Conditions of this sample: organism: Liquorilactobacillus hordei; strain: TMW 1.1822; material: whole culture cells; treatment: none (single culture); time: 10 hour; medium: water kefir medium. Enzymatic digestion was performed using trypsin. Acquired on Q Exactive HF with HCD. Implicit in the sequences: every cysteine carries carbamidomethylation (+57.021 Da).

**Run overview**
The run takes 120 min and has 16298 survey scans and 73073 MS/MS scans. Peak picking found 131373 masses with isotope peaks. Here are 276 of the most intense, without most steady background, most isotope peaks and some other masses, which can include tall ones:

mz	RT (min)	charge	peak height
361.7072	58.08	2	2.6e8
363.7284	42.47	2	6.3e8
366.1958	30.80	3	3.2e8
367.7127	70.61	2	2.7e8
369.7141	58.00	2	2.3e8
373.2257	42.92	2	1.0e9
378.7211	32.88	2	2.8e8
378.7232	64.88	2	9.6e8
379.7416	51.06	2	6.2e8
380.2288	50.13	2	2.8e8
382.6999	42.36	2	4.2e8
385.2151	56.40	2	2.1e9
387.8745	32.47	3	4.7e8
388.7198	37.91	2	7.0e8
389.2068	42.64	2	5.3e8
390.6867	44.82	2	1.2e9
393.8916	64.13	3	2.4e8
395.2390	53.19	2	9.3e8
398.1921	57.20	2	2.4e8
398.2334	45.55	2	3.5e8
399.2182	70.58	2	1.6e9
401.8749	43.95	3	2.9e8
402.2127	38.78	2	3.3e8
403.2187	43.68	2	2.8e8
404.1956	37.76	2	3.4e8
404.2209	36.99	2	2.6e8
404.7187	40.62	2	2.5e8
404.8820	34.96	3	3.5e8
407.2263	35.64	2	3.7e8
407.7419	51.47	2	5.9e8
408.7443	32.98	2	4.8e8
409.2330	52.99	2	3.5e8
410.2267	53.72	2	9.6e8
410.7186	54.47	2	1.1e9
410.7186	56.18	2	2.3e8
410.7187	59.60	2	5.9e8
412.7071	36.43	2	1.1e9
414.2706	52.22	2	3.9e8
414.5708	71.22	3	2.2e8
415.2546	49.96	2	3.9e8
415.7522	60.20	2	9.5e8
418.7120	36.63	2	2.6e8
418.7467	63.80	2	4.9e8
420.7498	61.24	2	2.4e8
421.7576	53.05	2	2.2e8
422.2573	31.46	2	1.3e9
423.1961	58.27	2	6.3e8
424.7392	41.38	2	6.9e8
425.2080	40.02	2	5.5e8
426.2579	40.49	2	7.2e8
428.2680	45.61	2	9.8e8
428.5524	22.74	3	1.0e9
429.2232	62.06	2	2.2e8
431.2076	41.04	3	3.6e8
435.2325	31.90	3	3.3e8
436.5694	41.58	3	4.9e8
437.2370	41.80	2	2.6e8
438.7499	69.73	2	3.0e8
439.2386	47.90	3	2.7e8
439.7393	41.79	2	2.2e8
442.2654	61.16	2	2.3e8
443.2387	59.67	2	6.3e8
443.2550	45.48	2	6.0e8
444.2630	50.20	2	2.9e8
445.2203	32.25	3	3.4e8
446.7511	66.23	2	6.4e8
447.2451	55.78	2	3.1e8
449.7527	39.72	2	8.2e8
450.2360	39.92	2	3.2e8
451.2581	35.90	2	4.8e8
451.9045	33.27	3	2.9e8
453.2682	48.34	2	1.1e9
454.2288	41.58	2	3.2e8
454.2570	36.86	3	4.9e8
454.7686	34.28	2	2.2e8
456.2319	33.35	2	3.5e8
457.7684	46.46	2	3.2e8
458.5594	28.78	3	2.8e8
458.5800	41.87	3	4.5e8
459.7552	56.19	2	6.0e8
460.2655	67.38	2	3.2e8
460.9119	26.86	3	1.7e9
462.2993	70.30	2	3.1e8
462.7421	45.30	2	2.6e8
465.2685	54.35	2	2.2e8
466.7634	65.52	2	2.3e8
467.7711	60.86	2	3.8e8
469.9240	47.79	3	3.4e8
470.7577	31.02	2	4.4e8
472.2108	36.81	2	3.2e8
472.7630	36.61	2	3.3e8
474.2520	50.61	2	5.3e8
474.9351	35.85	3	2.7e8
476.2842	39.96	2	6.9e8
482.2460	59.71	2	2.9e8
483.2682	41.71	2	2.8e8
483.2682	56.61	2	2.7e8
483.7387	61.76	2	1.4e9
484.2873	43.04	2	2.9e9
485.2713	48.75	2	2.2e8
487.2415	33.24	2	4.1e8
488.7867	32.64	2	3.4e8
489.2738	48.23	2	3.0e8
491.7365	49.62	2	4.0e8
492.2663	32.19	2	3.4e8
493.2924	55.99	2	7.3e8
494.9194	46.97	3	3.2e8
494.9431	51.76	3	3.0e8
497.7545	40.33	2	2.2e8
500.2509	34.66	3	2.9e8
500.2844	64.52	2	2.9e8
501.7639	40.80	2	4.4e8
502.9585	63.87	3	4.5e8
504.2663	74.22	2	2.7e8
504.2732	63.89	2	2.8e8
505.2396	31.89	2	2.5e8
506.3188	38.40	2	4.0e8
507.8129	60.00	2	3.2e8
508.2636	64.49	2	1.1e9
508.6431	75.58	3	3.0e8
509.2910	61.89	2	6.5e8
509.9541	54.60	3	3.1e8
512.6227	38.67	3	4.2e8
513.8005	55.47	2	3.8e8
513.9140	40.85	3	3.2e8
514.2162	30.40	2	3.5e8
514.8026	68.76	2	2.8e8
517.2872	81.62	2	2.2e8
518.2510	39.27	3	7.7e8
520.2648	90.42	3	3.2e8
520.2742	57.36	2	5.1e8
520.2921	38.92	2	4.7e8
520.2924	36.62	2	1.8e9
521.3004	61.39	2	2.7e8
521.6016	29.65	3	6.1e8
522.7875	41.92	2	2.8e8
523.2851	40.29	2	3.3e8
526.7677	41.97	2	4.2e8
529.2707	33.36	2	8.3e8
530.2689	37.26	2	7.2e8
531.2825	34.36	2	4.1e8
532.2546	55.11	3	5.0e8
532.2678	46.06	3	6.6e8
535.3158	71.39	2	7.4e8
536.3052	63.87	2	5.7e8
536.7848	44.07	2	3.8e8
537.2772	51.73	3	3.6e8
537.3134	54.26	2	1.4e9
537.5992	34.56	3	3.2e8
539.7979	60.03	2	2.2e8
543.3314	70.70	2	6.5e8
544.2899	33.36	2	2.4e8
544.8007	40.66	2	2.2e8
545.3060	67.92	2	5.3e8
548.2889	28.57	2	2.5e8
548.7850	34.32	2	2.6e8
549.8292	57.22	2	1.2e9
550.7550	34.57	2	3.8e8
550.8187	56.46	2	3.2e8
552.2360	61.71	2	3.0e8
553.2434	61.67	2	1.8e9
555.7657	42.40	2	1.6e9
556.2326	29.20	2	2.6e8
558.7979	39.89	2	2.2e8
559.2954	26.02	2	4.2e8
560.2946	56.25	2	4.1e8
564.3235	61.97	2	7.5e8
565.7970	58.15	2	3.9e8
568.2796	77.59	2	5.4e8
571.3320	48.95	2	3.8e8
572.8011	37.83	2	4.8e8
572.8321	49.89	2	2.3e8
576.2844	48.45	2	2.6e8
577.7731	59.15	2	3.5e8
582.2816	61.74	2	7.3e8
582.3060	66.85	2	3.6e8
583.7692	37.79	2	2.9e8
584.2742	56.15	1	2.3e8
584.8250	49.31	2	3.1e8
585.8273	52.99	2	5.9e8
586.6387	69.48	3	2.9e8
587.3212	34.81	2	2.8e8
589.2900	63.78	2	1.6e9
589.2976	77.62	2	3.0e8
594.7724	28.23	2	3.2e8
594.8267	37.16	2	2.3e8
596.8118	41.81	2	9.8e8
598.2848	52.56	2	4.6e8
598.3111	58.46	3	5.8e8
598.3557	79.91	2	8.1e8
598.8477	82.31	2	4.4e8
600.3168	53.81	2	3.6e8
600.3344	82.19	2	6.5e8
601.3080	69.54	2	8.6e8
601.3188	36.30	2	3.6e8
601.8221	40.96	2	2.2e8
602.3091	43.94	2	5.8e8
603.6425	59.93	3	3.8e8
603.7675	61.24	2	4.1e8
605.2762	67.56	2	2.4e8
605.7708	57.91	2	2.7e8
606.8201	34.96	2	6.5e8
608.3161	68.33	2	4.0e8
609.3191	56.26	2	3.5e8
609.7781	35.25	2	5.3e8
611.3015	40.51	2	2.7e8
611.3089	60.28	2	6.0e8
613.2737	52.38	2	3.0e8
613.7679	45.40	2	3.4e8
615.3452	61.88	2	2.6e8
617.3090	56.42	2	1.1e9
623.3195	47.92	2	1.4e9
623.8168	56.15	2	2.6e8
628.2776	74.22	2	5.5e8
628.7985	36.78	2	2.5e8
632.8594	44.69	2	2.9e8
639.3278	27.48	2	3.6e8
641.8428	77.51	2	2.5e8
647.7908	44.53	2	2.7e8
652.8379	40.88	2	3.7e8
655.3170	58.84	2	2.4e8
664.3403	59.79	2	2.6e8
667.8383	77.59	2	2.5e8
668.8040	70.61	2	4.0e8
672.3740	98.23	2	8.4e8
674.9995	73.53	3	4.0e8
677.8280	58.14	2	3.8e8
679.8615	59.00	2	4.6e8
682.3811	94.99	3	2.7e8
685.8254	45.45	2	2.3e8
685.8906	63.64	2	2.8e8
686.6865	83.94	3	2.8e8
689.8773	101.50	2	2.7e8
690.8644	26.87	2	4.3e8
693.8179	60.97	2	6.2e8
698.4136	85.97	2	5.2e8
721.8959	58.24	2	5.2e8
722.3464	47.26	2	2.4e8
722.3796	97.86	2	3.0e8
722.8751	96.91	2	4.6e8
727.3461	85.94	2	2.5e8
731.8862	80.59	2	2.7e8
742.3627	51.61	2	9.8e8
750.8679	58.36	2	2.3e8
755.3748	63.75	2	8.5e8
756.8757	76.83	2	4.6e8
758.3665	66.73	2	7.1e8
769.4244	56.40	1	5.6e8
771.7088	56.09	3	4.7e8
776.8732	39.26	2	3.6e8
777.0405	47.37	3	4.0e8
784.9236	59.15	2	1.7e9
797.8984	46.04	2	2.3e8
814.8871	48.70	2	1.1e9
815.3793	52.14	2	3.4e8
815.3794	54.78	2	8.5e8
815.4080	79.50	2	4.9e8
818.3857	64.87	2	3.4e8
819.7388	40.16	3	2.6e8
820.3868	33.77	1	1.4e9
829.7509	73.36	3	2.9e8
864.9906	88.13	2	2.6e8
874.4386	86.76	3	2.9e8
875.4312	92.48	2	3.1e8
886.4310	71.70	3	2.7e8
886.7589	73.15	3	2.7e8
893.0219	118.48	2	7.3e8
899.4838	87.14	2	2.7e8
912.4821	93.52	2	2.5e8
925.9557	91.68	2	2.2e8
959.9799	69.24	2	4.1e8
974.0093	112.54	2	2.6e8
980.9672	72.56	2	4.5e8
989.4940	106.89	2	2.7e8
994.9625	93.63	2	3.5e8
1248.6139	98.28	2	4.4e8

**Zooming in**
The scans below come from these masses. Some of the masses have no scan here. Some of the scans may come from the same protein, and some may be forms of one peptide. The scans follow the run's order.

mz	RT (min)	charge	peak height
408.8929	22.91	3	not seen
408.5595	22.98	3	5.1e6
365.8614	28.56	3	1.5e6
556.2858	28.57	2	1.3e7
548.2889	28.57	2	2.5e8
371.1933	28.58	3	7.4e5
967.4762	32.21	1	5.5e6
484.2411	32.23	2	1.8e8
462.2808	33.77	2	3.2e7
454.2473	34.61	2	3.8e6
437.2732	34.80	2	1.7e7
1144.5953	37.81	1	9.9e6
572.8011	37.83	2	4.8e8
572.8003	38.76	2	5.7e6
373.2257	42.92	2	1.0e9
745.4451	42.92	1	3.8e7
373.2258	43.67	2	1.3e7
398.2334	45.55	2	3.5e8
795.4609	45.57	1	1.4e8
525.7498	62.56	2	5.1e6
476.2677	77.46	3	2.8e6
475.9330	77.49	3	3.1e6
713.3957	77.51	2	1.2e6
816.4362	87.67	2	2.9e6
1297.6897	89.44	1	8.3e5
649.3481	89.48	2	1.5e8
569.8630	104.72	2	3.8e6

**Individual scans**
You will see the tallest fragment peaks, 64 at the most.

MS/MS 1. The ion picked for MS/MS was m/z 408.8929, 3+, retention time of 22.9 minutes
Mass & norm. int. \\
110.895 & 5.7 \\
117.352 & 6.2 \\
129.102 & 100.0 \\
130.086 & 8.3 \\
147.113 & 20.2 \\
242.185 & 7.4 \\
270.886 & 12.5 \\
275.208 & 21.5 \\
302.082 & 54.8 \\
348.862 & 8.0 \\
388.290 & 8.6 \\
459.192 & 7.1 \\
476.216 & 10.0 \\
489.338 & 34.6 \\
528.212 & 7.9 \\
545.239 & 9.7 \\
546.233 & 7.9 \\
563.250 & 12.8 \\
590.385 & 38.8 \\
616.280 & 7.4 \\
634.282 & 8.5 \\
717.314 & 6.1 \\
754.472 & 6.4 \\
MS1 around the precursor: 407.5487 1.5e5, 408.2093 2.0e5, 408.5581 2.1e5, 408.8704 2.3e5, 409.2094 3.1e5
Peak annotations: y1-H2O = 129.102, y1-NH3 = 130.086, y1 = 147.113, internal-LK = 242.185, y2 = 275.208, y3 = 388.290, b4-NH3 = 459.192, b4 = 476.216, y4 = 489.338, b5-H2O = 545.239, b5 = 563.250, y5 = 590.385, b6-H2O = 616.280, b6 = 634.282, b7-H2O = 717.314
Best candidate: KMTDSATTLKK at M+1 (prob. 0.99)
Source protein: L-lactate dehydrogenase (ldh, A0A3Q8CCF5, Liquorilactobacillus hordei)

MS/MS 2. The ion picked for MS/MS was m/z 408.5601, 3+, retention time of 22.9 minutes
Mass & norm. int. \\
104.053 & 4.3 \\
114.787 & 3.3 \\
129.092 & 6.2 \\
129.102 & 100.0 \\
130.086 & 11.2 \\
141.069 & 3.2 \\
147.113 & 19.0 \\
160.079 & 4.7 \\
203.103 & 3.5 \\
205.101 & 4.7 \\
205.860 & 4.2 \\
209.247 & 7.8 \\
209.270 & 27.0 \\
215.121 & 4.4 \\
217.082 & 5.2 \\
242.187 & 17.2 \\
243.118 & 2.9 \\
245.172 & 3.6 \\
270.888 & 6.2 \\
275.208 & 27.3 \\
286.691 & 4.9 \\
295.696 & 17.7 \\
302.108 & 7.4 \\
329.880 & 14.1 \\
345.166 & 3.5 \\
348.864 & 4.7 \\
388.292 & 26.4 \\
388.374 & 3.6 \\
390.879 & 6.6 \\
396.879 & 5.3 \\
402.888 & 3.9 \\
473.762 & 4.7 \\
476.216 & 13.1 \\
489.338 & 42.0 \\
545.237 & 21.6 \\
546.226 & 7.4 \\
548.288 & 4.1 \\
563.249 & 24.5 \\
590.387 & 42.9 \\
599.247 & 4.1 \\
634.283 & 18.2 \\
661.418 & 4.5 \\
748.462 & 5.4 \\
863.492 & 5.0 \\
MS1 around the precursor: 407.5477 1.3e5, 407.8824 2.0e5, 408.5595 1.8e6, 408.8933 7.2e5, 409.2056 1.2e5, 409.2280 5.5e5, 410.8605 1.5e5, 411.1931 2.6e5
Peak annotations: immonium M = 104.053, y1-H2O = 129.102, y1-NH3 = 130.086, y1 = 147.113, internal-TT = 203.103, internal-TD = 217.082, internal-LK = 242.187, b2-NH3 = 243.118, y4++ = 245.172, y2 = 275.208, y5-H2O++ = 286.691, y5++ = 295.696, y3 = 388.292, prec-NH3+++ = 402.888, y9-H2O++ = 473.762, b4 = 476.216, y4 = 489.338, b5-H2O = 545.237, b5-NH3 = 546.226, y10++ = 548.288, b5 = 563.249, y5 = 590.387, b6 = 634.283, y6 = 661.418, y7 = 748.462, y8 = 863.492
Best candidate: KMTDSATTLKK (prob. 0.99)
Source protein: L-lactate dehydrogenase (ldh, A0A3Q8CCF5, Liquorilactobacillus hordei)

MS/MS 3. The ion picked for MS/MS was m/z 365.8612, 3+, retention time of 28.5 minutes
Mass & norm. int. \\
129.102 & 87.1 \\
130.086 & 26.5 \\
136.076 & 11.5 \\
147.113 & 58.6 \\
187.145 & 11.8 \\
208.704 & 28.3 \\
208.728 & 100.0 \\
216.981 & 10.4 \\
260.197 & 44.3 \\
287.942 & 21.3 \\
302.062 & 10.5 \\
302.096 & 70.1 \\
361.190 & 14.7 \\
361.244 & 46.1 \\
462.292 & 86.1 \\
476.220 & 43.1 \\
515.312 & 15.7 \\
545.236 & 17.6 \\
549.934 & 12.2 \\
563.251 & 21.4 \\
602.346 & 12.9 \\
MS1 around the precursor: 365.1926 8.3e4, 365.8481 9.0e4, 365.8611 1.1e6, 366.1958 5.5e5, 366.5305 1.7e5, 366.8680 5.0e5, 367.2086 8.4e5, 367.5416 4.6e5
Against scan 2, the neutral mass is about 128.10 Da lighter. Recurring here: scan 2's b4, b5 and y1. Shifted by that mass: scan 2's y3 to 260.197 (y2 here), y4 to 361.244 (y3 here), y5 to 462.292 (y4 here).
Peak annotations: y1-H2O = 129.102, y1-NH3 = 130.086, y1 = 147.113, y2 = 260.197, b3 = 361.190, y3 = 361.244, y4 = 462.292, b4 = 476.220, y5-H2O = 515.312, b5-H2O = 545.236, b5 = 563.251, y6-H2O = 602.346
Best candidate: KMTDSATTLK (prob. 0.99)
Source protein: L-lactate dehydrogenase (ldh, A0A3Q8CCF5, Liquorilactobacillus hordei)

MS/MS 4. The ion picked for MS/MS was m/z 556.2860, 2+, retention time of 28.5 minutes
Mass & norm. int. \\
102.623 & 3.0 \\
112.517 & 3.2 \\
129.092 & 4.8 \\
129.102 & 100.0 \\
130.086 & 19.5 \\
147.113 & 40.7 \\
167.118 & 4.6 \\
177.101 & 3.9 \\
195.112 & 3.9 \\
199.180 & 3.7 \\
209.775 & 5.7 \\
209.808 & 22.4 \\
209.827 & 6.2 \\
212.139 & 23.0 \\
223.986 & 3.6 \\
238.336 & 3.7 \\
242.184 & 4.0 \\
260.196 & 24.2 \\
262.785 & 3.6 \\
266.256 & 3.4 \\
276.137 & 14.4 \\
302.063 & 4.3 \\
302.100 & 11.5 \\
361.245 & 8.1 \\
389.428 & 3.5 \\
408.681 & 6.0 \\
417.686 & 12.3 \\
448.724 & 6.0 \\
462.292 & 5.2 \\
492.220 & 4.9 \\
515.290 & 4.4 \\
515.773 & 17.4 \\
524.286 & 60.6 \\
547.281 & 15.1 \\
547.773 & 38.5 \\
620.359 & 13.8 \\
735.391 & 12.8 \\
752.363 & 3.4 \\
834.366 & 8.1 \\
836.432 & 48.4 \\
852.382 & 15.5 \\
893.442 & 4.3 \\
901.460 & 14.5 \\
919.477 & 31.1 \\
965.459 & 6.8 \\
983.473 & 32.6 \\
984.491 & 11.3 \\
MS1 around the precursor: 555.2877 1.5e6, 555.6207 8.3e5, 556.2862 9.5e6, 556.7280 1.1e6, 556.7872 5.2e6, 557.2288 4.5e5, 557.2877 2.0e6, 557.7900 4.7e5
Compared with scan 3, this peptide measures about 16.00 Da heavier. Recurring here: that scan's y1, y2, y3 and y4. Moved by the same mass: that scan's b4 to 492.220.
Peak annotations: y1-H2O = 129.102, y1-NH3 = 130.086, y1 = 147.113, b2-CH4SO = 212.139, y2-H2O = 242.184, y2 = 260.196, b2 = 276.137, y3 = 361.245, b8-H2O++ = 417.686, y4 = 462.292, b4 = 492.220, prec-CH4SO++ = 524.286, prec-H2O++ = 547.281, prec-NH3++ = 547.773, y6 = 620.359, y7 = 735.391, b8-H2O = 834.366, y8 = 836.432, b8 = 852.382, b9-CH4SO = 901.460, y9-CH4SO = 919.477, b9 = 965.459, y9 = 983.473
Best candidate: KM(+15.99)TDSATTLK (prob. 0.99)
Source protein: L-lactate dehydrogenase (ldh, A0A3Q8CCF5, Liquorilactobacillus hordei)

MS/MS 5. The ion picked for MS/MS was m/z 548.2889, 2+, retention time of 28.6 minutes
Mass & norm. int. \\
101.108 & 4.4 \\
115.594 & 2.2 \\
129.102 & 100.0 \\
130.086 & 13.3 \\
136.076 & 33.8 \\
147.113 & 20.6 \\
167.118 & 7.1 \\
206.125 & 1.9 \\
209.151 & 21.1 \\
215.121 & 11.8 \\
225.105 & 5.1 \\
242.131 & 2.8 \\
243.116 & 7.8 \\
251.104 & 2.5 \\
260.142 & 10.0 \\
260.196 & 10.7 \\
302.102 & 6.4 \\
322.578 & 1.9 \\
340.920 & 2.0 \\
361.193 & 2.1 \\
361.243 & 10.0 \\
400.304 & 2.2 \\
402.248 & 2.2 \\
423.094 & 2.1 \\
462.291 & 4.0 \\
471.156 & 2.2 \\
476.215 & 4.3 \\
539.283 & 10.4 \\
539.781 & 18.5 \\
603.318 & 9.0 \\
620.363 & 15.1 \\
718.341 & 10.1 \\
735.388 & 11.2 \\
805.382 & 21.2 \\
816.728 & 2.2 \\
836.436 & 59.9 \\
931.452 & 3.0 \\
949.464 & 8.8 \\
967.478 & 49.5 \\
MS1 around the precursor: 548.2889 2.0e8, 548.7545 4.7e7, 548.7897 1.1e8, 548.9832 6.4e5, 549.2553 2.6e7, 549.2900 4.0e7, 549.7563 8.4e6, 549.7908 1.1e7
Same neutral mass as scan 3, at another charge and at about the same time. Recurring here: that scan's b3, b4, y1, y2, y3 and y4.
Peak annotations: a1 = 101.108, y1-H2O = 129.102, y1-NH3 = 130.086, y1 = 147.113, b2-H2O = 242.131, b2-NH3 = 243.116, b2 = 260.142, y2 = 260.196, b3 = 361.193, y3 = 361.243, y4 = 462.291, b4 = 476.215, prec-H2O++ = 539.283, prec-NH3++ = 539.781, y6 = 620.363, y7 = 735.388, y8 = 836.436, b9-H2O = 931.452, b9 = 949.464, y9 = 967.478
Best candidate: KMTDSATTLK (prob. 0.99)
Source protein: L-lactate dehydrogenase (ldh, A0A3Q8CCF5, Liquorilactobacillus hordei)

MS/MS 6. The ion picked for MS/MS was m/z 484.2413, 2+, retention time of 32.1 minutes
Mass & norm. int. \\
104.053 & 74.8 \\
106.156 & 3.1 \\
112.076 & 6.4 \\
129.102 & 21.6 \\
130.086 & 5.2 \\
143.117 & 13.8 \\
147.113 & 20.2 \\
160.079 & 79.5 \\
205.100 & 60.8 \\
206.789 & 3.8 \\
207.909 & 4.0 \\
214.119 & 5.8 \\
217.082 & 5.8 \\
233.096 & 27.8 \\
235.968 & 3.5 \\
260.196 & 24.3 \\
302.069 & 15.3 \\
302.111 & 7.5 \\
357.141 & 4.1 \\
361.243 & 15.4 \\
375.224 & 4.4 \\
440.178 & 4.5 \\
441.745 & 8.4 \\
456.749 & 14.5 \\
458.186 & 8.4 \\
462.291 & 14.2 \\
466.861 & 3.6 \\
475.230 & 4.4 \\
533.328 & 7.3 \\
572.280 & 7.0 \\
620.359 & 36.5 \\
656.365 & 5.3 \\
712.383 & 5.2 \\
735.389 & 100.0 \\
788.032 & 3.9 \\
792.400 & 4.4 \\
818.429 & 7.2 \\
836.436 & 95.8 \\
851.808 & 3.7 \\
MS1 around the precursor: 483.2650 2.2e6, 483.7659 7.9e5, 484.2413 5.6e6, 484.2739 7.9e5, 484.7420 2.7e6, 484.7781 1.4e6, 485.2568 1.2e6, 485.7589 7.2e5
Compared with scan 3, this peptide measures about 128.09 Da lighter. Recurring here: scan 3's y1, y2, y3 and y4. Shifted by that mass: scan 3's b3 to 233.096 (b2 here).
Peak annotations: immonium M = 104.053, y1-H2O = 129.102, y1-NH3 = 130.086, y1 = 147.113, a2 = 205.100, internal-TD = 217.082, b2 = 233.096, y2 = 260.196, y3 = 361.243, y4 = 462.291, prec-H2O++ = 475.230, y5 = 533.328, y6 = 620.359, y7 = 735.389, y8-H2O = 818.429, y8 = 836.436
Best candidate: MTDSATTLK (prob. 0.99)
Source protein: L-lactate dehydrogenase (ldh, A0A3Q8CCF5, Liquorilactobacillus hordei)

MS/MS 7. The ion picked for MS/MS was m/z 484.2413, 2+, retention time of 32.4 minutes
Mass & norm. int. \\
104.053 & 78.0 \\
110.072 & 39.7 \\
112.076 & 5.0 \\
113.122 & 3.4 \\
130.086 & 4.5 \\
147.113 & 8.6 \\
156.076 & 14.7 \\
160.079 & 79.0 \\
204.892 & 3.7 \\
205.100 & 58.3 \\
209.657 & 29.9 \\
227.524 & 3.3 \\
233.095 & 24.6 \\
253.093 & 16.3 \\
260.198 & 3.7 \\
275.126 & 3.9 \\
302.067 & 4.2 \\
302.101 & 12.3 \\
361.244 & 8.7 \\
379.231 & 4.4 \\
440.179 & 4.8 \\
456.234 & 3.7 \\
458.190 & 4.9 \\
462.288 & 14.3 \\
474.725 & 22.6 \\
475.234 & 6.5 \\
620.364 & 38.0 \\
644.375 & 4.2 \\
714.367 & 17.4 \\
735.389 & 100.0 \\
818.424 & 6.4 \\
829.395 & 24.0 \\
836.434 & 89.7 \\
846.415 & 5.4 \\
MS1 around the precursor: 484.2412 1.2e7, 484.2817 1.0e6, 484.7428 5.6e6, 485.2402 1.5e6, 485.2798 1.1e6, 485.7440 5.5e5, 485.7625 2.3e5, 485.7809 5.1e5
Same precursor as scan 6 and at about the same time. The peaks in common include that scan's b2, y1, y2, y3, y4, y6, y7 and y8.
Peak annotations: immonium M = 104.053, y1-NH3 = 130.086, y1 = 147.113, a2 = 205.100, b2 = 233.095, y2 = 260.198, y3 = 361.244, y4 = 462.288, prec-H2O++ = 475.234, y6 = 620.364, y7 = 735.389, y8-H2O = 818.424, y8 = 836.434
Best candidate: MTDSATTLK (prob. 0.99)
Source protein: L-lactate dehydrogenase (ldh, A0A3Q8CCF5, Liquorilactobacillus hordei)

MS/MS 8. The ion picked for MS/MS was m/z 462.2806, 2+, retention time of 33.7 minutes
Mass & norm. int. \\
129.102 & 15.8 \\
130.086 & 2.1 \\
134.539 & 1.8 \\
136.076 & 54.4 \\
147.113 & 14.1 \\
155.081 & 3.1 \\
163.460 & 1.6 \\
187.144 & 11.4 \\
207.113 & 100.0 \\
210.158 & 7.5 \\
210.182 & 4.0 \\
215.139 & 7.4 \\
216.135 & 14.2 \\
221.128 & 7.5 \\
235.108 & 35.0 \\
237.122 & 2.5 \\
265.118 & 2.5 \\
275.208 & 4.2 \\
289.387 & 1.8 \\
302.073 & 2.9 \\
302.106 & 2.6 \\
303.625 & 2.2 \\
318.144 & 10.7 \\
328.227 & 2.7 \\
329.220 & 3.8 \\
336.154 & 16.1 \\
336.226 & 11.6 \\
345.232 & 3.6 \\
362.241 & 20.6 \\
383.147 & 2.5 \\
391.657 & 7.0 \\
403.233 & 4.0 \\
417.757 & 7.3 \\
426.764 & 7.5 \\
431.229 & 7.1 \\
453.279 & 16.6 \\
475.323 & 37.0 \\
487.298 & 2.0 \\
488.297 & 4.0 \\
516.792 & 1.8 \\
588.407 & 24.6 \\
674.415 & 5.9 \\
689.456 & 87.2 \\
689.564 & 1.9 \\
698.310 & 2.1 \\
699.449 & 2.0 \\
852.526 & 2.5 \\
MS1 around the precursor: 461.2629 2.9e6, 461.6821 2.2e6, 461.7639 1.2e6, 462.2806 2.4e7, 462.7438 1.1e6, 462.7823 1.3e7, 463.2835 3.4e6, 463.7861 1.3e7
Peak annotations: y1-H2O = 129.102, y1-NH3 = 130.086, immonium Y = 136.076, y1 = 147.113, internal-TI-CO = 187.144, a2 = 207.113, internal-TI = 215.139, internal-SK = 216.135, b2 = 235.108, internal-YT-CO = 237.122, internal-YT = 265.118, y2 = 275.208, b3-H2O = 318.144, internal-ISK = 329.220, b3 = 336.154, y6-H2O++ = 336.226, y6++ = 345.232, y3 = 362.241, y7-H2O++ = 417.757, y7++ = 426.764, b4-H2O = 431.229, prec-H2O++ = 453.279, y4 = 475.323, y5 = 588.407, y6 = 689.456, y7 = 852.526
Best candidate: AYTIISKK (prob. 0.99)
Source protein: L-lactate dehydrogenase (ldh, A0A3Q8CCF5, Liquorilactobacillus hordei)

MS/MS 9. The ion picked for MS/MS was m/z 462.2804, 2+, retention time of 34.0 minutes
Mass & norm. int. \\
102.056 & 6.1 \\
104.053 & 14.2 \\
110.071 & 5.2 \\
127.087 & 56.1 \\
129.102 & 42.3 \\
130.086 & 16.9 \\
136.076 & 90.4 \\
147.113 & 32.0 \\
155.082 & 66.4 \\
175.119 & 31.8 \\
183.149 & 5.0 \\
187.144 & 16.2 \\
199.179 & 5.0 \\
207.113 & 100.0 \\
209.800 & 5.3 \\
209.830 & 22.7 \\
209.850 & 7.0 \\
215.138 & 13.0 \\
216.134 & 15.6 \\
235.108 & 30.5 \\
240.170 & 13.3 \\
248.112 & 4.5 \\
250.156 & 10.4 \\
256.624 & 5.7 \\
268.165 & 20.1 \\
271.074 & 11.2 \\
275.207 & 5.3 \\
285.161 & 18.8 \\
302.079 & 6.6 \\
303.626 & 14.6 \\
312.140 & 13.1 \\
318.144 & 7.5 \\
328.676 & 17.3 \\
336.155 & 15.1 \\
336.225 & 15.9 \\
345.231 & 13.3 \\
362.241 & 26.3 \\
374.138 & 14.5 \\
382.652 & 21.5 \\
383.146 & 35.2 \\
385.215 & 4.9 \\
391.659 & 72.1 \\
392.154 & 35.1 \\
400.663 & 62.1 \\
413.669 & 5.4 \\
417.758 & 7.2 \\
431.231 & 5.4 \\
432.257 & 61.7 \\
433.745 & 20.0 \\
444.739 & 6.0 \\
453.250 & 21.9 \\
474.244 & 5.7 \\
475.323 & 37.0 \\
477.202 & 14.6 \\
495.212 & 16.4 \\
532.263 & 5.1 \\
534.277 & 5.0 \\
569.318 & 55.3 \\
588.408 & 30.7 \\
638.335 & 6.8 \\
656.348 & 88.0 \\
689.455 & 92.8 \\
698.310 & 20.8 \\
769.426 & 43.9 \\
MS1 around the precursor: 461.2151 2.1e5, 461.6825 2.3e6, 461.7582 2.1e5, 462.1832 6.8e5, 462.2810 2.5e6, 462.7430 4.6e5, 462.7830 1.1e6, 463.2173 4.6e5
The same precursor as scan 8 and at about the same time. Shared peaks include that scan's b3, y1, y2, y3, y4, y5, y6 and y6++.
Peak annotations: y1-H2O = 129.102, y1-NH3 = 130.086, immonium Y = 136.076, y1 = 147.113, a2 = 207.113, b2 = 235.108, y2 = 275.207, b3-H2O = 318.144, b3 = 336.155, y6-H2O++ = 336.225, y6++ = 345.231, y3 = 362.241, y7-H2O++ = 417.758, b4-H2O = 431.231, y4 = 475.323, y5 = 588.408, y6 = 689.455
Best candidate: AYTIISKK (prob. 0.99)
Source protein: L-lactate dehydrogenase (ldh, A0A3Q8CCF5, Liquorilactobacillus hordei)

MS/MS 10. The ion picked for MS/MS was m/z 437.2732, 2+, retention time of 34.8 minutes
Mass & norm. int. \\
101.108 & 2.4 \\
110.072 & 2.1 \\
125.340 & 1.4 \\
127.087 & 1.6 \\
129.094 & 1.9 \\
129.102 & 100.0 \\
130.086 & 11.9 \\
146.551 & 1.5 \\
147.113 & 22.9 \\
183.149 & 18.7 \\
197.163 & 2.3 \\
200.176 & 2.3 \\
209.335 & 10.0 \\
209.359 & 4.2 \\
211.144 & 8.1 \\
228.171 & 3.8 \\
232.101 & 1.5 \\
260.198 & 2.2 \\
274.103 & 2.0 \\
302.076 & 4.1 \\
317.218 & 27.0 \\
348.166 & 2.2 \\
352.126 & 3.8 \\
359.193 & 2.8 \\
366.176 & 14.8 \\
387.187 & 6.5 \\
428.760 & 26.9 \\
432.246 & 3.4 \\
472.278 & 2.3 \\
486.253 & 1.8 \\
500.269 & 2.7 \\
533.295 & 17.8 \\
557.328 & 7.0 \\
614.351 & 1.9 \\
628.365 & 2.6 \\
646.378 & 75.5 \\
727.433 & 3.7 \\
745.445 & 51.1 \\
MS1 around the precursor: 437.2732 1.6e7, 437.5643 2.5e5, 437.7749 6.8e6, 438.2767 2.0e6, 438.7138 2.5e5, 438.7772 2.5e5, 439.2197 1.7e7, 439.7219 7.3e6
Peak annotations: a1 = 101.108, y1-H2O = 129.102, y1-NH3 = 130.086, y1 = 147.113, a2 = 200.176, b2-NH3 = 211.144, b2 = 228.171, y2 = 260.198, internal-TDG = 274.103, y3 = 317.218, internal-LTDG = 387.187, prec-NH3++ = 428.760, y4 = 432.246, y5 = 533.295, b5 = 557.328, b6 = 614.351, y6-H2O = 628.365, y6 = 646.378, b7 = 727.433, y7 = 745.445
Best candidate: KVLTDGLK (prob. 0.99)
Source protein: L-lactate dehydrogenase (ldh, A0A3Q8CCF5, Liquorilactobacillus hordei)

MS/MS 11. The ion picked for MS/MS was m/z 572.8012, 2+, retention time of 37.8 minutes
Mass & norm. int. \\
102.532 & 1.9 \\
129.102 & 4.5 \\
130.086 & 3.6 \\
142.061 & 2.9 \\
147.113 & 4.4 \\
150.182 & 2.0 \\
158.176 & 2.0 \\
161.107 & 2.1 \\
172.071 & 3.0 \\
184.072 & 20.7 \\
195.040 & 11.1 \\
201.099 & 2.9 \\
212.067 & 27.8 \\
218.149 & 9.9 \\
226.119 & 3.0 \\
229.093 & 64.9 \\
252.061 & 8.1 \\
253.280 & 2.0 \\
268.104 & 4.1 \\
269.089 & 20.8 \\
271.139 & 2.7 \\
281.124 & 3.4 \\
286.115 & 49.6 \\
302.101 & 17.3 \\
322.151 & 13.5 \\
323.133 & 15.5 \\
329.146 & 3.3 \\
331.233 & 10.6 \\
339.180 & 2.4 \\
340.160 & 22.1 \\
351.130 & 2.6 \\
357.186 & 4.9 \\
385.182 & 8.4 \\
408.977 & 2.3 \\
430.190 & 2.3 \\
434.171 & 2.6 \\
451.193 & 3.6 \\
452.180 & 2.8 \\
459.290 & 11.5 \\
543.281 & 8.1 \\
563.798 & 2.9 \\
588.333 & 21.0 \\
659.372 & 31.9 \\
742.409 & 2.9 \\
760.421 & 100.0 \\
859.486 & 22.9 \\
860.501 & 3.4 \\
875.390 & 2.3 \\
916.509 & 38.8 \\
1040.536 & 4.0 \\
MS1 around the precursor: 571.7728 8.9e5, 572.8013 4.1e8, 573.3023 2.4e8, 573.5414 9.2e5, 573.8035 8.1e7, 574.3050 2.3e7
Peak annotations: y1-H2O = 129.102, y1-NH3 = 130.086, y1 = 147.113, internal-NG = 172.071, a2 = 201.099, b2-NH3 = 212.067, y2 = 218.149, b2 = 229.093, b3-H2O = 268.104, b3-NH3 = 269.089, internal-NGV = 271.139, b3 = 286.115, internal-AEQ = 329.146, y3 = 331.233, a4 = 357.186, b4 = 385.182, internal-TAEQ = 430.190, y4 = 459.290, prec-H2O++ = 563.798, y5 = 588.333, y6 = 659.372, y7-H2O = 742.409, y7 = 760.421, y8 = 859.486, y9 = 916.509
Best candidate: NNGVTAEQLAK (prob. 0.99)
Source protein: L-lactate dehydrogenase (ldh, A0A3Q8CCF5, Liquorilactobacillus hordei)

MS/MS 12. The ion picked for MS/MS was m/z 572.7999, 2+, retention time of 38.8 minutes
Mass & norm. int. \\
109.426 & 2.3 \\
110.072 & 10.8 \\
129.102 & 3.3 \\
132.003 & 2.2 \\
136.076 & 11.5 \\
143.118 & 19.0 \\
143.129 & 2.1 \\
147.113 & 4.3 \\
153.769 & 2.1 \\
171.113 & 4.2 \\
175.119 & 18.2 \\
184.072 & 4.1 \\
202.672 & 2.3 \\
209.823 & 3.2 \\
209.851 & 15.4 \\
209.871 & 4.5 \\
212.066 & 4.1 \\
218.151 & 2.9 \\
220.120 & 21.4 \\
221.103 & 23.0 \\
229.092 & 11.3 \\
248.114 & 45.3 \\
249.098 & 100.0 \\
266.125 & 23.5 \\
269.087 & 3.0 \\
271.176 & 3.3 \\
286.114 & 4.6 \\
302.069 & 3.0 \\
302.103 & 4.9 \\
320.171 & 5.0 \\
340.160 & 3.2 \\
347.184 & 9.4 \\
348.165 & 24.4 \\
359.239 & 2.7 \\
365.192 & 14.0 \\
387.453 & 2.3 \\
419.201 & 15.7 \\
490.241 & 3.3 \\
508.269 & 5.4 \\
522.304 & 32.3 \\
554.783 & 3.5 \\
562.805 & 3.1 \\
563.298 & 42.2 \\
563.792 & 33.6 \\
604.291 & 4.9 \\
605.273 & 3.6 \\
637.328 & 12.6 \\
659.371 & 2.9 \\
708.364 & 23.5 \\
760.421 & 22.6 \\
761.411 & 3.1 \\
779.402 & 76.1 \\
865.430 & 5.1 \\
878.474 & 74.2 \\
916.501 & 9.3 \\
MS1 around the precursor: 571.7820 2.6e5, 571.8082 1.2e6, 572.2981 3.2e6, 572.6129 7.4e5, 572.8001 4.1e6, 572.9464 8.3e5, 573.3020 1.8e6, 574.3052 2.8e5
The same precursor as scan 11. Shared peaks include scan 11's b2, b3, y1, y2, y6, y7 and y9.
Peak annotations: y1-H2O = 129.102, y1 = 147.113, b2-NH3 = 212.066, y2 = 218.151, b2 = 229.092, b3-NH3 = 269.087, b3 = 286.114, prec-H2O++ = 563.792, y6 = 659.371, y7 = 760.421, y9 = 916.501
Best candidate: NNGVTAEQLAK (prob. 0.90)
Source protein: L-lactate dehydrogenase (ldh, A0A3Q8CCF5, Liquorilactobacillus hordei)

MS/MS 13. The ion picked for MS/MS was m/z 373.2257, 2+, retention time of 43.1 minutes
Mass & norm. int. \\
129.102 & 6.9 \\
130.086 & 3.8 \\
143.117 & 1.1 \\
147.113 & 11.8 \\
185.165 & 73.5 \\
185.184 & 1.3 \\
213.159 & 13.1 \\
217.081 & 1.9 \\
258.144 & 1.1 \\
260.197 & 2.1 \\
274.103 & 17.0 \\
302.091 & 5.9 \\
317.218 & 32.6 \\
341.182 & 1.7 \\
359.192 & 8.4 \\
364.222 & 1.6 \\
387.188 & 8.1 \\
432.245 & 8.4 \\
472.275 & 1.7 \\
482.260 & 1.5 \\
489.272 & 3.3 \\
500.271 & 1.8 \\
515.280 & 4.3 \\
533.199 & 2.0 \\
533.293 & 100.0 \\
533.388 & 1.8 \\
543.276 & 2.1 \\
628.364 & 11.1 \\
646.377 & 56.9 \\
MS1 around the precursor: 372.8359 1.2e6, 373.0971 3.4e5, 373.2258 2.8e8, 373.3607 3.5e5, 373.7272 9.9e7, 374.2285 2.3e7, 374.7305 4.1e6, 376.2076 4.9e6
Relative to scan 10, this peptide measures about 128.09 Da lighter. Shared peaks include that scan's y1, y2, y3, y4, y5 and y6.
Peak annotations: y1-H2O = 129.102, y1-NH3 = 130.086, y1 = 147.113, a2 = 185.165, b2 = 213.159, internal-TD = 217.081, y5-H2O++ = 258.144, y2 = 260.197, internal-TDG = 274.103, y3 = 317.218, prec-H2O++ = 364.222, internal-LTDG = 387.188, y4 = 432.245, y5-H2O = 515.280, y5 = 533.293, y6-H2O = 628.364, y6 = 646.377
Best candidate: VLTDGLK (prob. 0.99)
Source protein: L-lactate dehydrogenase (ldh, A0A3Q8CCF5, Liquorilactobacillus hordei)

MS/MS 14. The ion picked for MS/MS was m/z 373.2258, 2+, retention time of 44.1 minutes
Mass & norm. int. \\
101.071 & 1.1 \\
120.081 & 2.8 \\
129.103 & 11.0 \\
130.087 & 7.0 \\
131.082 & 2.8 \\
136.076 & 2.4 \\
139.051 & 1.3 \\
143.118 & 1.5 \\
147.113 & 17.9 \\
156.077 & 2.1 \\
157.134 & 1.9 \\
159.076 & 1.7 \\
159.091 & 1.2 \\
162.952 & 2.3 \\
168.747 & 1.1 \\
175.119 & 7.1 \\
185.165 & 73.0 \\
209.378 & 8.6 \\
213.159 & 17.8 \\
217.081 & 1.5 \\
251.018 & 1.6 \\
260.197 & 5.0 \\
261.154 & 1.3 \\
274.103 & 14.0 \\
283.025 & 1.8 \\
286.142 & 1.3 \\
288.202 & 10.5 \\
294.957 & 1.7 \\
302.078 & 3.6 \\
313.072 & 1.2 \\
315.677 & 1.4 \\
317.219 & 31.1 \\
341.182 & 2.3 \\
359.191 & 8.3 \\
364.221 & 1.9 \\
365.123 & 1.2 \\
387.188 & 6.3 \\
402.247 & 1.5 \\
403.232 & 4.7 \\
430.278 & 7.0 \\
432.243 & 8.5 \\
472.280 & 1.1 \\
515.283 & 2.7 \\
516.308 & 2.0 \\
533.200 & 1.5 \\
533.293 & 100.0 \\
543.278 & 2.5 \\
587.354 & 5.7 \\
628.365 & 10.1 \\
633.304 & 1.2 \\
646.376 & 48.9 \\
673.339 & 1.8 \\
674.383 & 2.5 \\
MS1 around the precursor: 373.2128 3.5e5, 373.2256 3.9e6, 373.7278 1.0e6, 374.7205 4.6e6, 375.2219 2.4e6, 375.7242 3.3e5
Same precursor as scan 13. Shared peaks include scan 13's b2, y1, y2, y3, y4, y5 and y6.
Peak annotations: y1-H2O = 129.103, y1-NH3 = 130.087, y1 = 147.113, a2 = 185.165, b2 = 213.159, internal-TD = 217.081, y2 = 260.197, internal-TDG = 274.103, internal-DGL = 286.142, y3 = 317.219, prec-H2O++ = 364.221, internal-LTDG = 387.188, y4 = 432.243, y5-H2O = 515.283, y5 = 533.293, y6-H2O = 628.365, y6 = 646.376
Best candidate: VLTDGLK (prob. 0.99)
Source protein: L-lactate dehydrogenase (ldh, A0A3Q8CCF5, Liquorilactobacillus hordei)

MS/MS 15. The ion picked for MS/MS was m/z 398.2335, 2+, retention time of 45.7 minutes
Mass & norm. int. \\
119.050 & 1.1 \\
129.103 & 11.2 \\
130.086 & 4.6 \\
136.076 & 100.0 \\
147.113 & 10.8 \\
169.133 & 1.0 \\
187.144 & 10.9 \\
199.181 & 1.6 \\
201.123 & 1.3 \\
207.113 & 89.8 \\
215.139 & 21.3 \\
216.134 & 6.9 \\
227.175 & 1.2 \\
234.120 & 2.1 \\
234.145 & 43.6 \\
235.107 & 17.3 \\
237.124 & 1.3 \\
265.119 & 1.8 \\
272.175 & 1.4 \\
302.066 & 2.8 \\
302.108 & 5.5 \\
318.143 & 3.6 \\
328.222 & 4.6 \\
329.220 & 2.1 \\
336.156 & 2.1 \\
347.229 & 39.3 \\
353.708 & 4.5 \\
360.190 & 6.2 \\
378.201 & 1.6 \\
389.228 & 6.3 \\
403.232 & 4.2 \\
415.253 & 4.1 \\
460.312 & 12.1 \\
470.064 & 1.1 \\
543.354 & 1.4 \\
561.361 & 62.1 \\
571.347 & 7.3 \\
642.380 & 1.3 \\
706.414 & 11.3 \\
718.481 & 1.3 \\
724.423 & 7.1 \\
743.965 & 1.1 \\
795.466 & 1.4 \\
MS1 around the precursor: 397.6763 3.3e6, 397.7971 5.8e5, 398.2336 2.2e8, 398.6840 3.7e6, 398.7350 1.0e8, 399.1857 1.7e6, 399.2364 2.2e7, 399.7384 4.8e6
Against scan 9, this peptide measures about 128.09 Da lighter. Shared peaks include scan 9's b2, b3 and y1. Shifted by that mass: scan 9's y3 to 234.145 (y2 here), y4 to 347.229 (y3 here), y5 to 460.312 (y4 here), y6 to 561.361 (y5 here).
Peak annotations: y1-H2O = 129.103, y1-NH3 = 130.086, immonium Y = 136.076, y1 = 147.113, internal-TI-CO = 187.144, internal-II-CO = 199.181, internal-IS = 201.123, a2 = 207.113, internal-TI = 215.139, y2-H2O = 216.134, internal-II = 227.175, y2 = 234.145, b2 = 235.107, internal-YT-CO = 237.124, internal-YT = 265.119, y5-H2O++ = 272.175, b3-H2O = 318.143, internal-TII = 328.222, y3-H2O = 329.220, b3 = 336.156, y3 = 347.229, y6-H2O++ = 353.708, internal-YTI-H2O = 360.190, internal-YTI = 378.201, prec-H2O++ = 389.228, internal-TIIS = 415.253, y4 = 460.312, y5-H2O = 543.354, y5 = 561.361, y6-H2O = 706.414, y6 = 724.423, prec = 795.466
Best candidate: AYTIISK (prob. 0.99)
Source protein: L-lactate dehydrogenase (ldh, A0A3Q8CCF5, Liquorilactobacillus hordei)

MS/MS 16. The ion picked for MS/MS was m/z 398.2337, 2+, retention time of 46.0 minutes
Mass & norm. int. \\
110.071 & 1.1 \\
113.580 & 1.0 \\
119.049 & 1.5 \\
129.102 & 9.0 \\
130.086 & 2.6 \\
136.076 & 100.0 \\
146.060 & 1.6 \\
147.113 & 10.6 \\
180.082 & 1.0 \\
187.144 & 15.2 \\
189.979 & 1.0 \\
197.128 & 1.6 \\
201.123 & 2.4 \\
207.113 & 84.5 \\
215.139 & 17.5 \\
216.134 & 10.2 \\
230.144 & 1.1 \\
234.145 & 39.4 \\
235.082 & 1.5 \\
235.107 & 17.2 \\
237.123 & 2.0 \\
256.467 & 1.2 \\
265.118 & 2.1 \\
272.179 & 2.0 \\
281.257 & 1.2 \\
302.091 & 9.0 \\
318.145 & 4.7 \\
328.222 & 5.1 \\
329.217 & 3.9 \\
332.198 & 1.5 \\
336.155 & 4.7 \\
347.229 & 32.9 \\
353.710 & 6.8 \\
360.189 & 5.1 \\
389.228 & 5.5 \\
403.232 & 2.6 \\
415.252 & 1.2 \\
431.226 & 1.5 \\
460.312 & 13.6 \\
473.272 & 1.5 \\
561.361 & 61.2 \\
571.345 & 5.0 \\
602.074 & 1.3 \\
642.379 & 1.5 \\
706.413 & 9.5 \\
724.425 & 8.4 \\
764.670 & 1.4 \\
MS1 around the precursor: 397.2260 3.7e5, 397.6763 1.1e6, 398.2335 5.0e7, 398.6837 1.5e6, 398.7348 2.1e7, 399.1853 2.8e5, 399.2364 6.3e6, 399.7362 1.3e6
The same precursor as scan 15 and at about the same time. The peaks in common include scan 15's b2, b3, y1, y2, y3, y4, y5 and y6.
Peak annotations: y1-H2O = 129.102, y1-NH3 = 130.086, immonium Y = 136.076, y1 = 147.113, internal-TI-CO = 187.144, internal-TI-H2O = 197.128, internal-IS = 201.123, a2 = 207.113, internal-TI = 215.139, y2-H2O = 216.134, y2 = 234.145, b2 = 235.107, internal-YT-CO = 237.123, internal-YT = 265.118, y5-H2O++ = 272.179, b3-H2O = 318.145, internal-TII = 328.222, y3-H2O = 329.217, b3 = 336.155, y3 = 347.229, y6-H2O++ = 353.710, prec-H2O++ = 389.228, internal-TIIS = 415.252, b4-H2O = 431.226, y4 = 460.312, y5 = 561.361, y6-H2O = 706.413, y6 = 724.425
Best candidate: AYTIISK (prob. 0.99)
Source protein: L-lactate dehydrogenase (ldh, A0A3Q8CCF5, Liquorilactobacillus hordei)

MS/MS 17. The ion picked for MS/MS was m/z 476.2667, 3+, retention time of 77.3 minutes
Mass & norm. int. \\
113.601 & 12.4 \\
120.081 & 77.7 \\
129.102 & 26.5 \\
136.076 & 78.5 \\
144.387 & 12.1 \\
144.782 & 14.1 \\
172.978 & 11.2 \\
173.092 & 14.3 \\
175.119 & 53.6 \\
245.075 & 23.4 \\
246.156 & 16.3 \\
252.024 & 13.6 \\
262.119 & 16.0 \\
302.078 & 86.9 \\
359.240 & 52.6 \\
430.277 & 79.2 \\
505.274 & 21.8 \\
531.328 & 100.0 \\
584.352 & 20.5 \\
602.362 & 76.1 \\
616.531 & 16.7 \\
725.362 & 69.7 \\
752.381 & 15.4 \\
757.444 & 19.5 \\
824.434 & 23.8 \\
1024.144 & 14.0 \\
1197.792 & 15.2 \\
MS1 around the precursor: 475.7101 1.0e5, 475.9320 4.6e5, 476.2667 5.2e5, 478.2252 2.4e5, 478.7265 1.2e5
Peak annotations: b3-H2O++ = 120.081, immonium Y = 136.076, internal-AT = 173.092, y1 = 175.119, y2 = 246.156, y3 = 359.240, y4 = 430.277, b5 = 505.274, y5 = 531.328, y6-H2O = 584.352, y6 = 602.362, b7 = 725.362, b8 = 824.434
Best candidate: KGATFYGVATALAR at M+1 (prob. 0.99)
Source protein: L-lactate dehydrogenase (ldh, A0A3Q8CCF5, Liquorilactobacillus hordei)

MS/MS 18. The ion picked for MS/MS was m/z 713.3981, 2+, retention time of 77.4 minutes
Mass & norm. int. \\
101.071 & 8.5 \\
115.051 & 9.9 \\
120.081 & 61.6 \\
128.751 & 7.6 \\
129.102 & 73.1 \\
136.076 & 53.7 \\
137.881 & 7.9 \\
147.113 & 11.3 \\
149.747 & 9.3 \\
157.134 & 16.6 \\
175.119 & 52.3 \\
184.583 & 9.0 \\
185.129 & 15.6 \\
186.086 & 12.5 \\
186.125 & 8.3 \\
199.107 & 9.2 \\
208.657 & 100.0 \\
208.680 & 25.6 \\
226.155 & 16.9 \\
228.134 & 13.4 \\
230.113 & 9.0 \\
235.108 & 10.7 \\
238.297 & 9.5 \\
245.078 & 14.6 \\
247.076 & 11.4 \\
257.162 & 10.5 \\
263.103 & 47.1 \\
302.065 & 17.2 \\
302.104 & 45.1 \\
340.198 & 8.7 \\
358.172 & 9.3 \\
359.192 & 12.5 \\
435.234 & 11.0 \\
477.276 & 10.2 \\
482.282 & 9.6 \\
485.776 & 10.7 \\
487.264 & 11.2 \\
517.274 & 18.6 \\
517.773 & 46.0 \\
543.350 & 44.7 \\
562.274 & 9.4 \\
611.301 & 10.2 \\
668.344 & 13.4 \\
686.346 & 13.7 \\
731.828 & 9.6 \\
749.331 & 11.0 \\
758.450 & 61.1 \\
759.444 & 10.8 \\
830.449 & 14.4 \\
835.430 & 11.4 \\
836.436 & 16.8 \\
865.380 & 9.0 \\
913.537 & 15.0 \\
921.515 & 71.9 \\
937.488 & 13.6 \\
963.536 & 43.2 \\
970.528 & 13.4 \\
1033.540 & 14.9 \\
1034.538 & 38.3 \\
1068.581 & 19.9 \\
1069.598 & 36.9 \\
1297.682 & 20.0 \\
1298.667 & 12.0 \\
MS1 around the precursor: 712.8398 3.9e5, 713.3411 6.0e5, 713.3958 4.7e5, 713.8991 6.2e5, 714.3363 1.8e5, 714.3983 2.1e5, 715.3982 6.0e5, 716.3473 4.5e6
Peak annotations: immonium F = 120.081, immonium Y = 136.076, y1 = 175.119, b2 = 186.125, internal-GVA = 228.134, internal-GAT = 230.113, b3 = 257.162, b4-H2O = 340.198, b5-H2O = 487.264, b6 = 668.344, y8 = 758.450, y9 = 921.515, y10 = 1068.581, y13 = 1297.682
Best candidate: KGATFYGVATALAR (prob. 0.99)
Source protein: L-lactate dehydrogenase (ldh, A0A3Q8CCF5, Liquorilactobacillus hordei)

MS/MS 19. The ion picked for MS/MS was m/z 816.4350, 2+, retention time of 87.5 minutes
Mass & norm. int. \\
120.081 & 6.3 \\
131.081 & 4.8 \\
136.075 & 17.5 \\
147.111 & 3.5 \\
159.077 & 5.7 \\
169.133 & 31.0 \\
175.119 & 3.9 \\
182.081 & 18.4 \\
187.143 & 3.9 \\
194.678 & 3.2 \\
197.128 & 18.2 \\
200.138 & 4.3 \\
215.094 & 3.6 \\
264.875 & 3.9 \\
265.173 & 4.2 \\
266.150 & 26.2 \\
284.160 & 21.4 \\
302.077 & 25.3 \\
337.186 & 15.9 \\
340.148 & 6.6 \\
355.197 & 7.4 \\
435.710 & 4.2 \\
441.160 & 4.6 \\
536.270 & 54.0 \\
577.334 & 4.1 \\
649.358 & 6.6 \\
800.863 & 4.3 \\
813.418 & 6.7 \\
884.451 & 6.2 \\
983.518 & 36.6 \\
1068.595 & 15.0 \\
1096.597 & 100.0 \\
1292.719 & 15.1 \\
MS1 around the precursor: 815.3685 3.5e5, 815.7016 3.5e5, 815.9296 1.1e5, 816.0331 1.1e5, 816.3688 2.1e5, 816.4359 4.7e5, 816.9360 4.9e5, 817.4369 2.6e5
Peak annotations: internal-SA-CO = 131.081, immonium Y = 136.075, internal-SA = 159.077, internal-PV-CO = 169.133, y1 = 182.081, internal-PV = 197.128, internal-PVS-H2O = 266.150, internal-PVS = 284.160, y3 = 340.148, internal-PVSA = 355.197, y5 = 536.270, y6 = 649.358, b7 = 813.418, b8 = 884.451, b9 = 983.518, b10 = 1096.597, b12 = 1292.719
Best candidate: AILRDEDAVLPVSAY (prob. 0.90)
Source protein: L-lactate dehydrogenase (ldh, A0A3Q8CCF5, Liquorilactobacillus hordei)

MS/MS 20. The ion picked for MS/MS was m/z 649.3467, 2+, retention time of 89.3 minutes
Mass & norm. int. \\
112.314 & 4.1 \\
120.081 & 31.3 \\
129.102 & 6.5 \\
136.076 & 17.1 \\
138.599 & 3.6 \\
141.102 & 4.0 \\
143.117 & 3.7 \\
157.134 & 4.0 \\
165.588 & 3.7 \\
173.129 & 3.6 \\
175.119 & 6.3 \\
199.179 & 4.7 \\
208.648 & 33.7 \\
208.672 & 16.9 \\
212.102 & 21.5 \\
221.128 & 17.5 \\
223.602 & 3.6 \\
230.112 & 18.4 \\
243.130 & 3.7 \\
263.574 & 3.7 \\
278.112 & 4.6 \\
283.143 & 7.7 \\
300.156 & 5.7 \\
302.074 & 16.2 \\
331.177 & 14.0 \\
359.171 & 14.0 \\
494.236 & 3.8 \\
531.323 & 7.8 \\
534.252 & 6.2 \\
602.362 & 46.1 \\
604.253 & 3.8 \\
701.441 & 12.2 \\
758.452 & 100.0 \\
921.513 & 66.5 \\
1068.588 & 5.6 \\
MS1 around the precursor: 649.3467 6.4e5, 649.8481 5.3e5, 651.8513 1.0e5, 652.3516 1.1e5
Relative to scan 18, this peptide measures about 128.10 Da lighter. Shared peaks include scan 18's y1, y8, y9 and y10.
Peak annotations: immonium F = 120.081, immonium Y = 136.076, y1 = 175.119, b3-H2O = 212.102, b3 = 230.112, b4-H2O = 359.171, y5 = 531.323, y6 = 602.362, y7 = 701.441, y8 = 758.452, y9 = 921.513, y10 = 1068.588
Best candidate: GATFYGVATALAR (prob. 0.99)
Source protein: L-lactate dehydrogenase (ldh, A0A3Q8CCF5, Liquorilactobacillus hordei)

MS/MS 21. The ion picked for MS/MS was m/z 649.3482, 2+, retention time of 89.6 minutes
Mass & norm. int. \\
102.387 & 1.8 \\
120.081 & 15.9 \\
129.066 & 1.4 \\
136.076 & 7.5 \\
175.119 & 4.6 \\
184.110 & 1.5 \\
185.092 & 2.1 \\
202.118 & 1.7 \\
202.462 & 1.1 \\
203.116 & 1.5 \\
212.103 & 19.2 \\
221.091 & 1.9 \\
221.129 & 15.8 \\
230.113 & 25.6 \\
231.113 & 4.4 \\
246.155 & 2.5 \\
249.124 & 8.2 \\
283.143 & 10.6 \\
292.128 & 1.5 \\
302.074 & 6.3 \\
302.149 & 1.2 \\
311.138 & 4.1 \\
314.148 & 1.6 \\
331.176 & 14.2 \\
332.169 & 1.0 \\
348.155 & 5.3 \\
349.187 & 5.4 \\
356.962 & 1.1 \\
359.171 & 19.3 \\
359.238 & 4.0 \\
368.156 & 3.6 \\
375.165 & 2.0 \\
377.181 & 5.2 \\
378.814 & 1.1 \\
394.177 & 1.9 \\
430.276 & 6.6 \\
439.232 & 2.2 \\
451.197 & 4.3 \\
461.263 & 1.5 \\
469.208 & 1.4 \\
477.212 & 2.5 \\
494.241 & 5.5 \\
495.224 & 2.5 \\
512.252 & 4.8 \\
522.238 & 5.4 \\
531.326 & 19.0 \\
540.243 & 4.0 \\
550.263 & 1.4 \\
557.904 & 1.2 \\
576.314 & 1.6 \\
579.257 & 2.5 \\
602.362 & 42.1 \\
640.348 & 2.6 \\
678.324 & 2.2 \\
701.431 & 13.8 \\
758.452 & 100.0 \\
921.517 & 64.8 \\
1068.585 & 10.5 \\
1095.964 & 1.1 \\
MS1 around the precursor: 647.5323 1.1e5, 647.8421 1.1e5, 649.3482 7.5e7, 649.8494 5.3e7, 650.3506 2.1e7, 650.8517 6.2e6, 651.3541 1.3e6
The same precursor as scan 20 and at about the same time. Recurring here: scan 20's b3, y1, y5, y6, y7, y8, y9 and y10.
Peak annotations: immonium F = 120.081, b2 = 129.066, immonium Y = 136.076, y1 = 175.119, a3 = 202.118, b3-H2O = 212.103, internal-YG = 221.091, internal-TF-CO = 221.129, b3 = 230.113, internal-TF-H2O = 231.113, y2 = 246.155, internal-TF = 249.124, internal-FY-CO = 283.143, internal-FY = 311.138, a4 = 349.187, b4-H2O = 359.171, y3 = 359.238, b4 = 377.181, y4 = 430.276, y9++ = 461.263, internal-TFYG = 469.208, a5 = 512.252, b5-H2O = 522.238, y5 = 531.326, b5 = 540.243, y11-H2O++ = 576.314, b6-H2O = 579.257, y6 = 602.362, prec-H2O++ = 640.348, b7-H2O = 678.324, y7 = 701.431, y8 = 758.452, y9 = 921.517, y10 = 1068.585
Best candidate: GATFYGVATALAR (prob. 0.99)
Source protein: L-lactate dehydrogenase (ldh, A0A3Q8CCF5, Liquorilactobacillus hordei)

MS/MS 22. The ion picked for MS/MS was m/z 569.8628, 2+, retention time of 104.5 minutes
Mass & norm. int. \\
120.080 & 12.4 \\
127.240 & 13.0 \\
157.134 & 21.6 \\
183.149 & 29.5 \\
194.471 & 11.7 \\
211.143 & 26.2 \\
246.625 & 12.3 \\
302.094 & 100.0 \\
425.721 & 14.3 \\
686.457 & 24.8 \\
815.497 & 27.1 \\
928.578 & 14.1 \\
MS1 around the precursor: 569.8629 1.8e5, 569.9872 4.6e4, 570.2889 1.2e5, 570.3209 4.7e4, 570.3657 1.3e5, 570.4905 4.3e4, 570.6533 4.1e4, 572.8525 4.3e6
Peak annotations: a2 = 183.149, b2 = 211.143, y6 = 686.457, y8 = 928.578
Best candidate: IPELVAKLQK (prob. 0.60)
Source protein: tRNA A64-2'-O-ribosylphosphate transferase (RIT1, P23796, Saccharomyces cerevisiae), if the peptide is right

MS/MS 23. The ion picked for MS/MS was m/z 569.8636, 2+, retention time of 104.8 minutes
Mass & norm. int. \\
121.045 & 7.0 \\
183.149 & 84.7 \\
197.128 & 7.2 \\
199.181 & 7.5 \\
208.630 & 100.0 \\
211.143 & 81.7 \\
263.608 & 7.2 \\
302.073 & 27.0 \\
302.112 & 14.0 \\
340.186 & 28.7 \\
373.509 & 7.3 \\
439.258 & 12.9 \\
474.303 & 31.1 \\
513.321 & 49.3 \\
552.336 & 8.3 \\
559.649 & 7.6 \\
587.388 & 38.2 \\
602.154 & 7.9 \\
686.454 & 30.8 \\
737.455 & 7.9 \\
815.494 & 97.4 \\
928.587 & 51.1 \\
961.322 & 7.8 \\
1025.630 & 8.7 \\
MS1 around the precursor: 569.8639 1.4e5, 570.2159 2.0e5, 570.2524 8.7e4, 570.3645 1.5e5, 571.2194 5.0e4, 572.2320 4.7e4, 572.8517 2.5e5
Peak annotations: a2 = 183.149, b2 = 211.143, b3 = 340.186, y9++ = 513.321, b5 = 552.336, y5 = 587.388, y6 = 686.454, y8 = 928.587, y9 = 1025.630
Best candidate: IPELVAKLQK (prob. 0.99)
Source protein: tRNA A64-2'-O-ribosylphosphate transferase (RIT1, P23796, Saccharomyces cerevisiae)

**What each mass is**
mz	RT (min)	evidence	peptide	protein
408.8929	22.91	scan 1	KMTDSATTLKK at M+1	ldh
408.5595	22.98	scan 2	KMTDSATTLKK	ldh
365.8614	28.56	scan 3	KMTDSATTLK	ldh
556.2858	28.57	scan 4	KM(+15.99)TDSATTLK	ldh
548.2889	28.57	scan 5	KMTDSATTLK	ldh
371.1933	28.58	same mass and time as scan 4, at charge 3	KM(+15.99)TDSATTLK	ldh
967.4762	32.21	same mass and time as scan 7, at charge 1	MTDSATTLK	ldh
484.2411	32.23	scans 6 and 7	MTDSATTLK	ldh
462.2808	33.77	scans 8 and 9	AYTIISKK	ldh
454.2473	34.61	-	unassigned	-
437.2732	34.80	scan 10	KVLTDGLK	ldh
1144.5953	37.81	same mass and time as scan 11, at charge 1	NNGVTAEQLAK	ldh
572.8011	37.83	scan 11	NNGVTAEQLAK	ldh
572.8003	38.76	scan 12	NNGVTAEQLAK	ldh
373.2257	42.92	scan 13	VLTDGLK	ldh
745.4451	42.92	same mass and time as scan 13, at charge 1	VLTDGLK	ldh
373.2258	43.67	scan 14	VLTDGLK	ldh
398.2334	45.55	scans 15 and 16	AYTIISK	ldh
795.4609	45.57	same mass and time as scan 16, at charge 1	AYTIISK	ldh
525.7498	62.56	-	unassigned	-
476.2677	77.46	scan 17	KGATFYGVATALAR at M+1	ldh
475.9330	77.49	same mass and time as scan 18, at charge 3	KGATFYGVATALAR	ldh
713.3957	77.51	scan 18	KGATFYGVATALAR	ldh
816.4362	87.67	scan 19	AILRDEDAVLPVSAY	ldh
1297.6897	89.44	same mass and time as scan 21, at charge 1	GATFYGVATALAR	ldh
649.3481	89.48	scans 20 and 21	GATFYGVATALAR	ldh
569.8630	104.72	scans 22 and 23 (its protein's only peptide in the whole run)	IPELVAKLQK	RIT1 (rests on one peptide)

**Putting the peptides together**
- Scans 1, 2, 3, 4, 5, 6, 7, 8, 9, 10, 11, 12, 13, 14, 15, 16, 17, 18, 19, 20 and 21: 11 peptides of L-lactate dehydrogenase (ldh, A0A3Q8CCF5, Liquorilactobacillus hordei). These scans cover residues 204-214, 223-243, 247-261 and 299-316 of its 320 residues.